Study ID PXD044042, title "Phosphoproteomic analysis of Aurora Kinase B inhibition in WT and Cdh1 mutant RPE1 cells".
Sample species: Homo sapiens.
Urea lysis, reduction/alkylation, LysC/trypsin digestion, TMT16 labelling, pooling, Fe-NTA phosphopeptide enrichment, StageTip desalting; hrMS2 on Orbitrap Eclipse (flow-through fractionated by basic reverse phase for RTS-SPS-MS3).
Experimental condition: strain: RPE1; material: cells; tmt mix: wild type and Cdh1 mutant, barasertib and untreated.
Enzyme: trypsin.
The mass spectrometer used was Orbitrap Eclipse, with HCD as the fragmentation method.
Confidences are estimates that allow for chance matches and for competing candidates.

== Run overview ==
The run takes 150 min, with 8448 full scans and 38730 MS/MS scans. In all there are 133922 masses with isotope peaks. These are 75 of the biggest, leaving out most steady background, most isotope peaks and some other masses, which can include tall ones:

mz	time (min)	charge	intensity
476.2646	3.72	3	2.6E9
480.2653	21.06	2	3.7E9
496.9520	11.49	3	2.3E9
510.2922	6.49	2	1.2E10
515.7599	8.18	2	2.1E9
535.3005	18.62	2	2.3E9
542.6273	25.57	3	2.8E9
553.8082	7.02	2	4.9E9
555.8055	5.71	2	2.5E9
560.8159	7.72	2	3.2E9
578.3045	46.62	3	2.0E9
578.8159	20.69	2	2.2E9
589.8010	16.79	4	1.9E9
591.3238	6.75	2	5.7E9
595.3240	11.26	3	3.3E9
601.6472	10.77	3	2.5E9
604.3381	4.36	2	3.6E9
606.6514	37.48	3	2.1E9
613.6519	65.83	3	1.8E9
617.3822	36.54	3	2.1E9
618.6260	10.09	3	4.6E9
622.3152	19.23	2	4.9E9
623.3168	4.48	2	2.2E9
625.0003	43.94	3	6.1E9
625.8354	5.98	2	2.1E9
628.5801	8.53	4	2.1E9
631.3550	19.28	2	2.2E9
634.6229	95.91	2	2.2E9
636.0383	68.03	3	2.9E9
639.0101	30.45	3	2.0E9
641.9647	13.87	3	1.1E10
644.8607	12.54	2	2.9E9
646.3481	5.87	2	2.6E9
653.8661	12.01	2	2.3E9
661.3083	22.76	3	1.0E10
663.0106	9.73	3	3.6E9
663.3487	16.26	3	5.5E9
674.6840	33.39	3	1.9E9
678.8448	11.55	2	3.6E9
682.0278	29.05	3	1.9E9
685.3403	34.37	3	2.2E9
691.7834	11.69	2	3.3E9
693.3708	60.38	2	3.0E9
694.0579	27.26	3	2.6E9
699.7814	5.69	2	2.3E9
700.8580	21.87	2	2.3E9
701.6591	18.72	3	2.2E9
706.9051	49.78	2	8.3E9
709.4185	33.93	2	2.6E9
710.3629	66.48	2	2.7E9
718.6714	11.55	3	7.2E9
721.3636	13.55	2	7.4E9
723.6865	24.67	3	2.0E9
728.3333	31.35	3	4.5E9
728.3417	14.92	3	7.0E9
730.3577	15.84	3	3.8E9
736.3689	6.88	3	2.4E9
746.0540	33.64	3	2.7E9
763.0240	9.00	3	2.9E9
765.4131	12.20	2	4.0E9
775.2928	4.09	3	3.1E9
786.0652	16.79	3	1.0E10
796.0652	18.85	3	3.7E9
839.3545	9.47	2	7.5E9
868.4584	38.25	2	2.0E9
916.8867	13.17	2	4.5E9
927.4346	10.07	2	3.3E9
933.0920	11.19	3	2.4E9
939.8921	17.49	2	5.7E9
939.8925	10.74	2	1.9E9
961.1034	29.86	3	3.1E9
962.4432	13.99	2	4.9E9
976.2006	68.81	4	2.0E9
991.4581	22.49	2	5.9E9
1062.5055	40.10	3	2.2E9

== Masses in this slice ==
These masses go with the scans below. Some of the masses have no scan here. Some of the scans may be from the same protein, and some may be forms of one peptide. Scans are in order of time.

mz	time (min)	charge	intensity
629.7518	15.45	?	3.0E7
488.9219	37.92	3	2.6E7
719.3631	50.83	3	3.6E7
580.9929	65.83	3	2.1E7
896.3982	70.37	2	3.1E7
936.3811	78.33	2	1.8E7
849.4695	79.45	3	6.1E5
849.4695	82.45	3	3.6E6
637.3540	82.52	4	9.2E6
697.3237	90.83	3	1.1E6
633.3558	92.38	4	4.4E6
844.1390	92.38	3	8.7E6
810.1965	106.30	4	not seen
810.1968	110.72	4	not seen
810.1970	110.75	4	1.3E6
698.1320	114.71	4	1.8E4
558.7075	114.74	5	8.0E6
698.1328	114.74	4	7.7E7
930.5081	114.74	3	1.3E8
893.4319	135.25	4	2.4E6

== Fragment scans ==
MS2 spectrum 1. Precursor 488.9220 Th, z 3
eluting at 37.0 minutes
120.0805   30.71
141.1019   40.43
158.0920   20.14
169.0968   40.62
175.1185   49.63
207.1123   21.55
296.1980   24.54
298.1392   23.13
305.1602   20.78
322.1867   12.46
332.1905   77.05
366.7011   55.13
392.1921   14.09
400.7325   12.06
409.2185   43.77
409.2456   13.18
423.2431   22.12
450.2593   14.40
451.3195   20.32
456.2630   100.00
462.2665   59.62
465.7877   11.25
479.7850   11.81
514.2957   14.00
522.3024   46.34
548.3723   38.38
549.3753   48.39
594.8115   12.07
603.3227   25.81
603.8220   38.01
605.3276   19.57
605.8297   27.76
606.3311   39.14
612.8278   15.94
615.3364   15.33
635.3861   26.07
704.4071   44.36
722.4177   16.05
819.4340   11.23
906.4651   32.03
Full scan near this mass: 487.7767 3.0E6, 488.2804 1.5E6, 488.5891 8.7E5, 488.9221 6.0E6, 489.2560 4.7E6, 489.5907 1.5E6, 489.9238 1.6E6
Fragment annotation: 175.1185 (y1+), 322.1867 (y2+), 409.2185 (y3+), 522.3024 (y4+), 635.3861 (y5+), 332.1905 (b3++), 158.0920 (y1-NH3+), 305.1602 (y2-NH3+), 392.1921 (y3-NH3+), 704.4071 (y6-H3PO4+), 819.4340 (y7-H3PO4+), 906.4651 (y8-H3PO4+), 366.7011 (b4-H3PO4++), 423.2431 (b5-H3PO4++), 479.7850 (b6-H3PO4++), 456.2630 (p-H3PO4+++), 120.0805 (immonium F)
Plausible peptides:
  [+304.2071]-RSDS[+79.9663]LLSFR (0.98)
Source protein: Cdc42 effector protein 1 (CDC42EP1, Q00587)

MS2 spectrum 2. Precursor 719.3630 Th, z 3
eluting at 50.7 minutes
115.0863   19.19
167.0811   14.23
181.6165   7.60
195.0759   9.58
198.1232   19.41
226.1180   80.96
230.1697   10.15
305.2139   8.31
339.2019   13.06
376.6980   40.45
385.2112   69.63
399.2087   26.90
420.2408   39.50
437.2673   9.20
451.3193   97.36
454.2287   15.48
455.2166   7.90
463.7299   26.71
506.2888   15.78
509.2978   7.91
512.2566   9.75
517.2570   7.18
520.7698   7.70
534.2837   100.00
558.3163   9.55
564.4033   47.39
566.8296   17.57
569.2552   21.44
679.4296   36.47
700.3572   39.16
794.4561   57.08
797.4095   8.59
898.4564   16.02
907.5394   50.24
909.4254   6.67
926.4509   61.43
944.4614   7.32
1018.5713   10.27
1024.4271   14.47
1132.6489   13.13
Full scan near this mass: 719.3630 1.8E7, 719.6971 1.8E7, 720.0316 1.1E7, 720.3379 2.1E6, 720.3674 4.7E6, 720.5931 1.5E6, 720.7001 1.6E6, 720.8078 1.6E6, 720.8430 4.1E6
Fragment annotation: 451.3193 (y1+), 564.4033 (y2+), 679.4296 (y3+), 794.4561 (y4+), 907.5394 (y5+), 1132.6489 (y7+), 566.8296 (y7++), 420.2408 (b1+), 534.2837 (b2+), 1024.4271 (b6+), 1018.5713 (y6-NH3+), 509.2978 (y6-H2O++), 558.3163 (y7-NH3++), 517.2570 (b2-NH3+), 700.3572 (b4-H3PO4+), 797.4095 (b5-H3PO4+), 926.4509 (b6-H3PO4+), 506.2888 (a2+), 198.1232 (internal PQ-CO), 226.1180 (internal PQ), 339.2019 (internal PQL), 454.2287 (internal PQLD), 569.2552 (internal PQLDD), 305.2139 (whole tag)
Plausible peptides:
  [+304.2071]-DNPS[+79.9663]PEPQLDDIK[+304.2071] (0.99)
Source protein: ELL-associated factor 1 (EAF1, Q96JC9)

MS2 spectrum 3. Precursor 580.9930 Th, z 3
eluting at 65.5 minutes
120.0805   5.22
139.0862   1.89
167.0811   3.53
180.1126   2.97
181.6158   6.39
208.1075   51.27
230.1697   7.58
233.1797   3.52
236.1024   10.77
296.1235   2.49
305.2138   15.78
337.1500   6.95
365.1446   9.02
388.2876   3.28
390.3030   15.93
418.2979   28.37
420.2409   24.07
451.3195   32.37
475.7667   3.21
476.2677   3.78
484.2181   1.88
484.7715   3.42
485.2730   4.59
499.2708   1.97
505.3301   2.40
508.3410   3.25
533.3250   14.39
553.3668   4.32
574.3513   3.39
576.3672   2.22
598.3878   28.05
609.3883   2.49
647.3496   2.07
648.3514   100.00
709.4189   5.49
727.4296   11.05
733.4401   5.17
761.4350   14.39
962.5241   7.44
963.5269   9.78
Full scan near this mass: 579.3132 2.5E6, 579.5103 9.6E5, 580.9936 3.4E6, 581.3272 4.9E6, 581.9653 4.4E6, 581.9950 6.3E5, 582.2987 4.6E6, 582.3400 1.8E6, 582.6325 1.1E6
Fragment annotation: 451.3195 (y1+), 962.5241 (y5+), 420.2409 (b1+), 533.3250 (b2+), 505.3301 (a2+), 305.2138 (whole tag)
Plausible peptides:
  [+304.2071]-DLM[+15.9949]VHNIM[+15.9949]K[+304.2071] (0.95)
Source protein: Nucleolar protein 9 (NOP9, Q86U38)

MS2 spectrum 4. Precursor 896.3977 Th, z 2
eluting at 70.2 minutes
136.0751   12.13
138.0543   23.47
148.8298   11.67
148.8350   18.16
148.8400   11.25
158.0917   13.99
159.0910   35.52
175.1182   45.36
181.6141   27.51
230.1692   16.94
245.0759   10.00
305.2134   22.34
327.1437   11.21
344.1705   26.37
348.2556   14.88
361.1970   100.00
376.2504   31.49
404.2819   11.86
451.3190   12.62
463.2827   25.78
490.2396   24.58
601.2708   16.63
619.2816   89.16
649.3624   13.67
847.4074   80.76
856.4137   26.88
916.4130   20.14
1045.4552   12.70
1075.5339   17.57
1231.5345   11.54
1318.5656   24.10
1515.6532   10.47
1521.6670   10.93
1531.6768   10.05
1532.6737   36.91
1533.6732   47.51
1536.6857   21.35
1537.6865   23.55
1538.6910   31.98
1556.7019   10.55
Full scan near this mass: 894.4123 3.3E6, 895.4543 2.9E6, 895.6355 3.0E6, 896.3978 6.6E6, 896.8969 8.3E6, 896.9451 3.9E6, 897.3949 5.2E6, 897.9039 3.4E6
Fragment annotation: 175.1182 (y1+), 361.1970 (y2+), 490.2396 (y3+), 619.2816 (y4+), 376.2504 (b1+), 463.2827 (b2+), 649.3624 (b3+), 158.0917 (y1-NH3+), 344.1705 (y2-NH3+), 601.2708 (y4-H2O+), 916.4130 (y7-H3PO4+), 1045.4552 (y8-H3PO4+), 1231.5345 (y9-H3PO4+), 1318.5656 (y10-H3PO4+), 1075.5339 (b7-H3PO4+), 348.2556 (a1+), 245.0759 (internal DE), 159.0910 (immonium W), 305.2134 (whole tag)
Plausible peptides:
  [+304.2071]-ASWES[+79.9663]LDEEWR (0.99)
Source protein: Cdc42 effector protein 1 (CDC42EP1, Q00587)

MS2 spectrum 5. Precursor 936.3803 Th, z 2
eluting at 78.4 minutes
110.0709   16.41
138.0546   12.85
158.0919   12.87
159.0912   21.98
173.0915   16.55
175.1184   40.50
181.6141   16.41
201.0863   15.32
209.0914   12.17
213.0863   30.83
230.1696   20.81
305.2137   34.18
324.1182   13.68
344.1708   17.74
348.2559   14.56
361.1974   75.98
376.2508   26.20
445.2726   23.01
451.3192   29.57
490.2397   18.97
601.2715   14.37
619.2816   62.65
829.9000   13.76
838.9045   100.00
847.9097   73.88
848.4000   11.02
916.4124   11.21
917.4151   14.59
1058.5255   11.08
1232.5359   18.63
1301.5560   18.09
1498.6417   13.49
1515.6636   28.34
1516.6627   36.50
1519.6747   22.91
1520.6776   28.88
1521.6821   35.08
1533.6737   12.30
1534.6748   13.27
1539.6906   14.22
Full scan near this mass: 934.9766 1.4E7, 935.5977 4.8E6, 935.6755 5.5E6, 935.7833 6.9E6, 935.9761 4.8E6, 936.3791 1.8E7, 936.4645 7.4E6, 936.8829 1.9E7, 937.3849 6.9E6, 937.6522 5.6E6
Against scan 4, this peptide measures about 79.97 Da heavier. The peaks in common include scan 4's b1+, y1+, y2+, y3+ and y4+.
Fragment annotation: 175.1184 (y1+), 361.1974 (y2+), 490.2397 (y3+), 619.2816 (y4+), 376.2508 (b1+), 158.0919 (y1-NH3+), 344.1708 (y2-NH3+), 601.2715 (y4-H2O+), 916.4124 (y7-H3PO4+), 445.2726 (b2-H3PO4+), 348.2559 (a1+), 159.0912 (immonium W), 305.2137 (whole tag)
Plausible peptides:
  [+304.2071]-AS[+79.9663]WES[+79.9663]LDEEWR (0.99)
Source protein: Cdc42 effector protein 1 (CDC42EP1, Q00587)

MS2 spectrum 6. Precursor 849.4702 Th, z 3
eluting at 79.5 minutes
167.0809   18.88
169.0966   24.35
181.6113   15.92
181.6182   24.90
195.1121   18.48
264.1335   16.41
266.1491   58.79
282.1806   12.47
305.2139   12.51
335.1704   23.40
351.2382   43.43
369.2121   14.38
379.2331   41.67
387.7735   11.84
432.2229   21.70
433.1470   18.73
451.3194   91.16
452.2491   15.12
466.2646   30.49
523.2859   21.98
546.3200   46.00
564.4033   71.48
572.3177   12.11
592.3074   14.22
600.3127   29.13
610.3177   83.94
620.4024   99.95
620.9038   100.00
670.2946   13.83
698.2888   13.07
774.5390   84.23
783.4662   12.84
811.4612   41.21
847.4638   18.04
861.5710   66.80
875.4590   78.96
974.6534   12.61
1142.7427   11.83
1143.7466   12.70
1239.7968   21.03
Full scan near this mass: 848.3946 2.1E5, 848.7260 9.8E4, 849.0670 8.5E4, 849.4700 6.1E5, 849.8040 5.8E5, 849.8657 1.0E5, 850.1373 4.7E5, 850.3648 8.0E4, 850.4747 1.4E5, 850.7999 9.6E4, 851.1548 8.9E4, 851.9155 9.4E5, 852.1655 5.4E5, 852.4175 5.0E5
Fragment annotation: 451.3194 (y1+), 564.4033 (y2+), 774.5390 (y4+), 387.7735 (y4++), 861.5710 (y5+), 974.6534 (y6+), 1142.7427 (y8+), 1239.7968 (y9+), 620.4024 (y9++), 452.2491 (b1+), 523.2859 (b2+), 610.3177 (b3+), 875.4590 (b6+), 546.3200 (b3-CH4SO+), 592.3074 (b3-H2O+), 811.4612 (b6-CH4SO+), 847.4638 (a6+), 169.0966 (internal PA), 195.1121 (internal PP), 266.1491 (internal PPA), 282.1806 (internal PAI), 369.2121 (internal PAIS), 379.2331 (internal PPAI), 433.1470 (internal PAPS[+79.9663]), 466.2646 (internal PPAIS), 305.2139 (whole tag), 620.9038 (y9++ M+1), 1143.7466 (y8+ M+1)
Plausible peptides:
  [+304.2071]-M[+15.9949]ASPPAPS[+79.9663]PAPPAISPIIK[+304.2071] (0.99)
Source protein: Cdc42 effector protein 1 (CDC42EP1, Q00587)

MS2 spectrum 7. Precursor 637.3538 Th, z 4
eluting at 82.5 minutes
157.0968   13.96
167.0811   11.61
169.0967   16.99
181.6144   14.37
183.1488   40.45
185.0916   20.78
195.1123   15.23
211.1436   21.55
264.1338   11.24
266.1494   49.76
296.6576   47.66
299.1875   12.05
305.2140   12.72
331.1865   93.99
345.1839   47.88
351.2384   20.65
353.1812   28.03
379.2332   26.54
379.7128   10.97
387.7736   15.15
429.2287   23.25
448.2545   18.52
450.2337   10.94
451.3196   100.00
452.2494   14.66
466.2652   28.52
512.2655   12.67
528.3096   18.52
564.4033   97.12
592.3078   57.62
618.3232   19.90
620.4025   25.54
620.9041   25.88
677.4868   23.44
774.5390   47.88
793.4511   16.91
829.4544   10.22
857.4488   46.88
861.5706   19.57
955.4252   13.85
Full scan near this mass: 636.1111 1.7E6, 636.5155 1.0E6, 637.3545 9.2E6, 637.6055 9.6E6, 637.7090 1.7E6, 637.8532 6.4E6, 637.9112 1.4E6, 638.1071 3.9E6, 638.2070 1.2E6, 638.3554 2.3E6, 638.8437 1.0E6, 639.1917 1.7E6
The same neutral mass as scan 6, in a different charge state, but 3 min later. A modification may sit on another residue here, which would move the fragments between the two sites. Shared peaks include scan 6's b1+, y1+, y2+, y4+, y4++, y5+ and y9++.
Fragment annotation: 451.3196 (y1+), 564.4033 (y2+), 677.4868 (y3+), 774.5390 (y4+), 387.7736 (y4++), 861.5706 (y5+), 620.4025 (y9++), 452.2494 (b1+), 955.4252 (b6+), 592.3078 (b3-H3PO4+), 857.4488 (b6-H3PO4+), 266.1494 (internal PPA), 353.1812 (internal PAPS), 379.2332 (internal PPAI), 450.2337 (internal PPAPS), 466.2652 (internal PPAIS), 305.2140 (whole tag), 620.9041 (y9++ M+1)
Plausible peptides:
  [+304.2071]-M[+15.9949]AS[+79.9663]PPAPSPAPPAISPIIK[+304.2071] (0.99)
Source protein: Cdc42 effector protein 1 (CDC42EP1, Q00587)

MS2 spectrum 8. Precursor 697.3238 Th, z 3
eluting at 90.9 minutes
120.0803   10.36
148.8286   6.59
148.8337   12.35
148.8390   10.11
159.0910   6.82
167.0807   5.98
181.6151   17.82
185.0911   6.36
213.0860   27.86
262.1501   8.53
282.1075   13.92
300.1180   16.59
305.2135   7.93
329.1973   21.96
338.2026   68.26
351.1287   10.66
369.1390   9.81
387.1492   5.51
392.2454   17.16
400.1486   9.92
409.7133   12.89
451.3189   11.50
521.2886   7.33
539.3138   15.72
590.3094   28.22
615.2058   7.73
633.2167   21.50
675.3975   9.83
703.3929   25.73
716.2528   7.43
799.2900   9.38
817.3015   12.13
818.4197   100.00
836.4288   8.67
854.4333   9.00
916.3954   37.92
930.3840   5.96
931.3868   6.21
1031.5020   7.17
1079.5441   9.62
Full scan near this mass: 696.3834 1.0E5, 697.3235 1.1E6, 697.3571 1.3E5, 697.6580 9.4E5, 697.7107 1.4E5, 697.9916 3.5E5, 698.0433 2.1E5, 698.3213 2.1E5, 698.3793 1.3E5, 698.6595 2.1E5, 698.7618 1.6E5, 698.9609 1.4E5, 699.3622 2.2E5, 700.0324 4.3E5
Fragment annotation: no ion series assigned
Plausible peptides: no confident match

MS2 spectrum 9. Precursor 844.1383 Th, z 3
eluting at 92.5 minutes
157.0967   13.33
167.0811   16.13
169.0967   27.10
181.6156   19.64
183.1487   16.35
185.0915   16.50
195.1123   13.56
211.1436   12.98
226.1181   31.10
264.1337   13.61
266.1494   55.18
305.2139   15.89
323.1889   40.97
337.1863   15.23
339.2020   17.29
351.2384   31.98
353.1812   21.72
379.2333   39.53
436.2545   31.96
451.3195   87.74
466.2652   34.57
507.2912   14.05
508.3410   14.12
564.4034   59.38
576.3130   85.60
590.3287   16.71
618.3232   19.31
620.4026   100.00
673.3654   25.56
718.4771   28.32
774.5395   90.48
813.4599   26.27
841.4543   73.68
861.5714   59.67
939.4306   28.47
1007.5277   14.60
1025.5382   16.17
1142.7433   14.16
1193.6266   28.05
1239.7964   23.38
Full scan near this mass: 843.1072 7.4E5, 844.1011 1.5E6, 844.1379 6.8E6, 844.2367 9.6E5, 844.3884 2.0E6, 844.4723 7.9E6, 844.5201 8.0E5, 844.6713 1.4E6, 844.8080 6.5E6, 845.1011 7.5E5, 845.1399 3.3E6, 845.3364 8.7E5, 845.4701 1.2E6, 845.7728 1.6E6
Against scan 7, this peptide measures about 15.99 Da lighter. The peaks in common include that scan's y1+, y2+, y4+, y5+ and y9++. Shifted by that mass: that scan's b1+ to 436.2545, b6+ to 939.4306.
Fragment annotation: 451.3195 (y1+), 564.4034 (y2+), 774.5395 (y4+), 861.5714 (y5+), 1142.7433 (y8+), 1239.7964 (y9+), 620.4026 (y9++), 436.2545 (b1+), 507.2912 (b2+), 939.4306 (b6+), 576.3130 (b3-H3PO4+), 673.3654 (b4-H3PO4+), 841.4543 (b6-H3PO4+), 1025.5382 (b8-H3PO4+), 1193.6266 (b10-H3PO4+), 157.0967 (internal PS-CO), 167.0811 (internal PS-H2O), 169.0967 (internal PA), 183.1487 (internal PI-CO), 185.0915 (internal PS), 195.1123 (internal PP), 211.1436 (internal PI), 266.1494 (internal PPA), 337.1863 (internal APPA), 353.1812 (internal PAPS), 379.2333 (internal PPAI), 466.2652 (internal PPAIS), 305.2139 (whole tag)
Plausible peptides:
  [+304.2071]-MAS[+79.9663]PPAPSPAPPAISPIIK[+304.2071] (0.99)
Source protein: Cdc42 effector protein 1 (CDC42EP1, Q00587)

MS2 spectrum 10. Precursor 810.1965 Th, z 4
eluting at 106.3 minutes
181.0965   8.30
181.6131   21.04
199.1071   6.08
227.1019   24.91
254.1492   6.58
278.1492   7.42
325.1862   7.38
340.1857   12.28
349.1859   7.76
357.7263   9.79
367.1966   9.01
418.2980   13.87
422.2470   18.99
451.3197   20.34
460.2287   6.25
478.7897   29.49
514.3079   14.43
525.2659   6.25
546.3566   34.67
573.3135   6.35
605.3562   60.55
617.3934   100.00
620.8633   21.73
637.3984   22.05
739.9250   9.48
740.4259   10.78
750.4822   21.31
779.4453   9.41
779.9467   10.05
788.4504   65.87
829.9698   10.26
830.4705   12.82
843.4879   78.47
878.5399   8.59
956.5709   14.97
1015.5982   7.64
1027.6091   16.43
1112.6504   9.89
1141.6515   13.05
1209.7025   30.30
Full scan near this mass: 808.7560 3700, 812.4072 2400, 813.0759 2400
Fragment annotation: 451.3197 (y1+), 637.3984 (y2+), 750.4822 (y3+), 878.5399 (y4+), 1015.5982 (y5+), 1112.6504 (y6+), 1209.7025 (y7+), 605.3562 (y7++), 739.9250 (y10++), 788.4504 (y11++), 418.2980 (b1+), 546.3566 (b2+), 617.3934 (b3+), 843.4879 (b5+), 956.5709 (b6+), 1027.6091 (b7+), 1141.6515 (b8+), 779.4453 (y11-H2O++), 829.9698 (y12-H3PO4++), 181.0965 (internal TP-H2O), 199.1071 (internal TP), 227.1019 (internal PE), 340.1857 (internal PEL), 367.1966 (internal PPAT), 460.2287 (internal PPHQ), 525.2659 (internal PELAN), 573.3135 (internal PPHQL), 740.4259 (y10++ M+1), 779.9467 (y11-H2O++ M+1), 830.4705 (y12-H3PO4++ M+1)
Plausible peptides:
  [+304.2071]-LQAPELANVAGLT[+79.9663]PPATPPHQLWK[+304.2071] (0.95)
Source protein: Peroxisome proliferator-activated receptor gamma coactivator-related protein 1 (PPRC1, Q5VV67)

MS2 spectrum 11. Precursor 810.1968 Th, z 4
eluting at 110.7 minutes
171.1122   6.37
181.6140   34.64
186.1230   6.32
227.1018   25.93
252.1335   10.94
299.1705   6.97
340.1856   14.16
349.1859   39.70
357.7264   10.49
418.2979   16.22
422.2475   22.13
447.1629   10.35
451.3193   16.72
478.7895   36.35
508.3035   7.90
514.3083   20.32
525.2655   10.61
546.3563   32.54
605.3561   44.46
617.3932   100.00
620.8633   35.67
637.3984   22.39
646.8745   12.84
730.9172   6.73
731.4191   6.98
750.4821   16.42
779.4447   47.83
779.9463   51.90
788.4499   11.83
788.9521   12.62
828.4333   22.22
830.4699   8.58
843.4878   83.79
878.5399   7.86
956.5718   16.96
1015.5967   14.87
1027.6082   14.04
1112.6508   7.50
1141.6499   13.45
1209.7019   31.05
Same precursor as scan 10, but 4 min later. A modification may sit on another residue here, which would move the fragments between the two sites. Recurring here: that scan's y1+, y2+, y3+, y4+, y5+, y6+, y7+ and y7++.
Fragment annotation: 451.3193 (y1+), 637.3984 (y2+), 750.4821 (y3+), 878.5399 (y4+), 1015.5967 (y5+), 508.3035 (y5++), 1112.6508 (y6+), 1209.7019 (y7+), 605.3561 (y7++), 828.4333 (y11++), 418.2979 (b1+), 546.3563 (b2+), 617.3932 (b3+), 843.4878 (b5+), 956.5718 (b6+), 1027.6082 (b7+), 1141.6499 (b8+), 646.8745 (y8-H3PO4++), 730.9172 (y10-H3PO4++), 779.4447 (y11-H3PO4++), 171.1122 (internal VA), 227.1018 (internal PE), 299.1705 (internal LAN), 340.1856 (internal PEL), 447.1629 (internal PPAT[+79.9663]), 525.2655 (internal PELAN), 731.4191 (y10-H3PO4++ M+1), 779.9463 (y11-H3PO4++ M+1)
Plausible peptides:
  [+304.2071]-LQAPELANVAGLTPPAT[+79.9663]PPHQLWK[+304.2071] (0.99)
Source protein: Peroxisome proliferator-activated receptor gamma coactivator-related protein 1 (PPRC1, Q5VV67)

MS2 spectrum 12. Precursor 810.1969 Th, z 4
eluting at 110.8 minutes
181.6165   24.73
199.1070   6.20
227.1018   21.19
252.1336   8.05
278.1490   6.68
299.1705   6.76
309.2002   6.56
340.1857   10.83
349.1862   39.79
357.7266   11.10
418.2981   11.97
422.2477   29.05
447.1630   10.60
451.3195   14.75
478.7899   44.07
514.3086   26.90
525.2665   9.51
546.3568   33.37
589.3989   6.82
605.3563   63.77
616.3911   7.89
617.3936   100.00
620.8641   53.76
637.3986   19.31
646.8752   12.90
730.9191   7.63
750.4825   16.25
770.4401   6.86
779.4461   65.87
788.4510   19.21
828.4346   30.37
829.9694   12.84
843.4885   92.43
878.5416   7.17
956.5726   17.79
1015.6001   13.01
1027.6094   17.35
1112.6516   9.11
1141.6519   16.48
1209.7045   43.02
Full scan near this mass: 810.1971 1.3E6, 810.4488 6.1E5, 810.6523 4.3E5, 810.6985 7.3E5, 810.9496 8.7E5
The same precursor as scan 11 and at about the same time. Recurring here: scan 11's y2+, y3+, y4+, y5+, y6+, y7+, y7++ and y11++.
Fragment annotation: 451.3195 (y1+), 637.3986 (y2+), 750.4825 (y3+), 878.5416 (y4+), 1015.6001 (y5+), 1112.6516 (y6+), 1209.7045 (y7+), 605.3563 (y7++), 828.4346 (y11++), 418.2981 (b1+), 546.3568 (b2+), 617.3936 (b3+), 843.4885 (b5+), 956.5726 (b6+), 1027.6094 (b7+), 1141.6519 (b8+), 646.8752 (y8-H3PO4++), 730.9191 (y10-H3PO4++), 779.4461 (y11-H3PO4++), 829.9694 (y12-H3PO4++), 589.3989 (a3+), 199.1070 (internal TP), 227.1018 (internal PE), 299.1705 (internal LAN), 340.1857 (internal PEL), 447.1630 (internal PPAT[+79.9663]), 525.2665 (internal PELAN)
Plausible peptides:
  [+304.2071]-LQAPELANVAGLTPPAT[+79.9663]PPHQLWK[+304.2071] (0.99)
Source protein: Peroxisome proliferator-activated receptor gamma coactivator-related protein 1 (PPRC1, Q5VV67)

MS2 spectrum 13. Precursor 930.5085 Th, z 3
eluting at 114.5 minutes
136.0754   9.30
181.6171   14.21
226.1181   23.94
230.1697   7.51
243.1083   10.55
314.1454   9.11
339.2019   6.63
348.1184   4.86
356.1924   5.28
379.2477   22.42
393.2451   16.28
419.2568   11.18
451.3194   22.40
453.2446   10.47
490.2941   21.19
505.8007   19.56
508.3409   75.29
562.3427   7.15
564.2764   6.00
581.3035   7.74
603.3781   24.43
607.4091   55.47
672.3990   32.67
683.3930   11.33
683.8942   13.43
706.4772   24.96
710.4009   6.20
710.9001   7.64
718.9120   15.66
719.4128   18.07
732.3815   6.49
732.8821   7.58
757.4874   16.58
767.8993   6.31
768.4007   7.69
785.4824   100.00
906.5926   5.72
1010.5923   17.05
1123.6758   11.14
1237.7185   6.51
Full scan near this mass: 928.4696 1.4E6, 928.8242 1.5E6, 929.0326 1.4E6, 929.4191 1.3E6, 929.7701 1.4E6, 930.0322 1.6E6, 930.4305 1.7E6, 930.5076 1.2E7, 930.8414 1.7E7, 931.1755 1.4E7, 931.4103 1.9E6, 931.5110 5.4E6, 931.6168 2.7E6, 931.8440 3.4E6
Fragment annotation: 451.3194 (y1+), 508.3409 (y2+), 607.4091 (y3+), 706.4772 (y4+), 906.5926 (y6+), 419.2568 (b1+), 490.2941 (b2+), 603.3781 (b3+), 718.9120 (y11-H2O++), 672.3990 (b4-H3PO4+), 785.4824 (b5-H3PO4+), 1123.6758 (b8-H3PO4+), 1237.7185 (b9-H3PO4+), 226.1181 (internal PQ), 243.1083 (internal NQ), 314.1454 (internal NQA), 339.2019 (internal LPQ), 356.1924 (internal QLN), 453.2446 (internal PQLN), 581.3035 (internal PQLNQ), 136.0754 (immonium Y), 719.4128 (y11-H2O++ M+1)
Plausible peptides:
  [+304.2071]-NAIS[+79.9663]LPQLNQAAYDSLVVGK[+304.2071] (0.99)
Source protein: Cdc42 effector protein 1 (CDC42EP1, Q00587)

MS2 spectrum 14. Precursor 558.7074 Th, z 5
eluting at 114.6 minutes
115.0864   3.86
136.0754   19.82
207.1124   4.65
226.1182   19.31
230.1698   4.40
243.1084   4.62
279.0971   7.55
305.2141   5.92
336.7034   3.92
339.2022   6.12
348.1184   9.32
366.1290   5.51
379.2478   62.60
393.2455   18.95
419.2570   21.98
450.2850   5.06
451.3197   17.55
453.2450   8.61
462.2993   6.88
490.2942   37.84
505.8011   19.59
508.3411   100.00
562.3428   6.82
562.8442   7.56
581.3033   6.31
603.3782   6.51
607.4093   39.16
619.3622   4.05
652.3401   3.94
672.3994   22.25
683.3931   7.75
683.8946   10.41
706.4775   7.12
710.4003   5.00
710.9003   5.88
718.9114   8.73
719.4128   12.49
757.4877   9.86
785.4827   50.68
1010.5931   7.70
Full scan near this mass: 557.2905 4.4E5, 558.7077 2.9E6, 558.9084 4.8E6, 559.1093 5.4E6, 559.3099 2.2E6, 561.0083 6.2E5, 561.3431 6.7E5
Same neutral mass as scan 13, at another charge and at about the same time. Shared peaks include that scan's b1+, b2+, b3+, y1+, y2+, y3+ and y4+.
Fragment annotation: 451.3197 (y1+), 508.3411 (y2+), 607.4093 (y3+), 706.4775 (y4+), 419.2570 (b1+), 490.2942 (b2+), 603.3782 (b3+), 619.3622 (y9-H2O++), 718.9114 (y11-H2O++), 672.3994 (b4-H3PO4+), 785.4827 (b5-H3PO4+), 462.2993 (a2+), 226.1182 (internal PQ), 243.1084 (internal NQ), 279.0971 (internal YD), 339.2022 (internal LPQ), 348.1184 (internal YDS-H2O), 366.1290 (internal YDS), 453.2450 (internal PQLN), 581.3033 (internal PQLNQ), 652.3401 (internal PQLNQA), 136.0754 (immonium Y), 305.2141 (whole tag), 719.4128 (y11-H2O++ M+1)
Plausible peptides:
  [+304.2071]-NAIS[+79.9663]LPQLNQAAYDSLVVGK[+304.2071] (0.90)
Source protein: Cdc42 effector protein 1 (CDC42EP1, Q00587)

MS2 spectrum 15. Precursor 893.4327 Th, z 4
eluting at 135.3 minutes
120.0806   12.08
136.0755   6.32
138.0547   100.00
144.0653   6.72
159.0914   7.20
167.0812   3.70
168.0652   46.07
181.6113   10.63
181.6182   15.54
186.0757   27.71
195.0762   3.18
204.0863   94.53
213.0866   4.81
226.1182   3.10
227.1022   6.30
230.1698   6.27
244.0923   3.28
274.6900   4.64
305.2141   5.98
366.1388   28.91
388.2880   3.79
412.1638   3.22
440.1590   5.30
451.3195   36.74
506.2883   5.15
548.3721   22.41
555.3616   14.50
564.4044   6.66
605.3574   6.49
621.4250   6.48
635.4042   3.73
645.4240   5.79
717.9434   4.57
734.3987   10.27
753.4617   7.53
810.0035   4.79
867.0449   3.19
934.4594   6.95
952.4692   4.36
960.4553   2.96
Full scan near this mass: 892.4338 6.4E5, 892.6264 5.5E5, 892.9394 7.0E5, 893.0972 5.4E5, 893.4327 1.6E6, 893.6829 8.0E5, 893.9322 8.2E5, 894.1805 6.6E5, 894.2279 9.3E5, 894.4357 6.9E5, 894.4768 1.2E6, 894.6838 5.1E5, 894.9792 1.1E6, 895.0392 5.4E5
Fragment annotation: 451.3195 (y1+), 548.3721 (y2+), 274.6900 (y2++), 635.4042 (y3+), 506.2883 (b3+), 605.3574 (b4+), 734.3987 (b5+), 952.4692 (b7+), 934.4594 (b7-H2O+), 120.0806 (immonium F), 159.0914 (immonium W), 305.2141 (whole tag)
Plausible peptides:
  [+304.2071]-GSGVEMSLPDPSWDFS[+79.9663]PPSFLETSSPK[+304.2071] with an M+1 precursor (0.30)
  [+304.2071]-GSGVEMSLPDPSWDFSPPSFLETS[+79.9663]SPK[+304.2071] with an M+1 precursor (0.20)
  [+304.2071]-GSGVEMSLPDPSWDFSPPSFLET[+79.9663]SSPK[+304.2071] with an M+1 precursor (0.15)
  [+304.2071]-GSGVEMSLPDPS[+79.9663]WDFSPPSFLETSSPK[+304.2071] with an M+1 precursor (0.10)
  something unlisted (0.25)
Same sequence; the site is what is uncertain.
Source protein: Peroxisome proliferator-activated receptor gamma coactivator-related protein 1 (PPRC1, Q5VV67), if the peptide is right

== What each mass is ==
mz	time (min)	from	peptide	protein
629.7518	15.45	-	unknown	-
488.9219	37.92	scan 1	[+304.2071]-RSDS[+79.9663]LLSFR	CDC42EP1
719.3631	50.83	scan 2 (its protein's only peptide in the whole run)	[+304.2071]-DNPS[+79.9663]PEPQLDDIK[+304.2071]	EAF1 (rests on one peptide)
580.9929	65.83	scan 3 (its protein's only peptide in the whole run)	[+304.2071]-DLM[+15.9949]VHNIM[+15.9949]K[+304.2071]	NOP9 (rests on one peptide)
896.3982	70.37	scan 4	[+304.2071]-ASWES[+79.9663]LDEEWR	CDC42EP1
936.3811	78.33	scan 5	[+304.2071]-AS[+79.9663]WES[+79.9663]LDEEWR	CDC42EP1
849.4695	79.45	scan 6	[+304.2071]-M[+15.9949]ASPPAPS[+79.9663]PAPPAISPIIK[+304.2071]	CDC42EP1
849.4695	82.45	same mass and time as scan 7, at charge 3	[+304.2071]-M[+15.9949]AS[+79.9663]PPAPSPAPPAISPIIK[+304.2071]	CDC42EP1
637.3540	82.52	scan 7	[+304.2071]-M[+15.9949]AS[+79.9663]PPAPSPAPPAISPIIK[+304.2071]	CDC42EP1
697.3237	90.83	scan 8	unknown	-
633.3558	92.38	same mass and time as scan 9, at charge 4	[+304.2071]-MAS[+79.9663]PPAPSPAPPAISPIIK[+304.2071]	CDC42EP1
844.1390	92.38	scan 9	[+304.2071]-MAS[+79.9663]PPAPSPAPPAISPIIK[+304.2071]	CDC42EP1
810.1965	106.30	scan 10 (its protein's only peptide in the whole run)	[+304.2071]-LQAPELANVAGLT[+79.9663]PPATPPHQLWK[+304.2071]	PPRC1 (rests on one peptide)
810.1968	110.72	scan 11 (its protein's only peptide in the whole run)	[+304.2071]-LQAPELANVAGLTPPAT[+79.9663]PPHQLWK[+304.2071]	PPRC1 (rests on one peptide)
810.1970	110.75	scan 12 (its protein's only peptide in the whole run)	[+304.2071]-LQAPELANVAGLTPPAT[+79.9663]PPHQLWK[+304.2071]	PPRC1 (rests on one peptide)
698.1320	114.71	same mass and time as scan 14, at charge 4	[+304.2071]-NAIS[+79.9663]LPQLNQAAYDSLVVGK[+304.2071]	CDC42EP1
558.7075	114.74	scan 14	[+304.2071]-NAIS[+79.9663]LPQLNQAAYDSLVVGK[+304.2071]	CDC42EP1
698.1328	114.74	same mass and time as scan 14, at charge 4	[+304.2071]-NAIS[+79.9663]LPQLNQAAYDSLVVGK[+304.2071]	CDC42EP1
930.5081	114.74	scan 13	[+304.2071]-NAIS[+79.9663]LPQLNQAAYDSLVVGK[+304.2071]	CDC42EP1
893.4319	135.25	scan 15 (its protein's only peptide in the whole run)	[+304.2071]-GSGVEMSLPDPSWDFS[+79.9663]PPSFLETSSPK[+304.2071] with an M+1 precursor (only a guess)	PPRC1, if the peptide is right (rests on one peptide)

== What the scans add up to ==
- Scans 1, 4, 5, 6, 7, 9, 13 and 14: 4 peptides of Cdc42 effector protein 1 (CDC42EP1, Q00587). These scans cover residues 99-137, 189-197 and 349-359 of its 391 residues.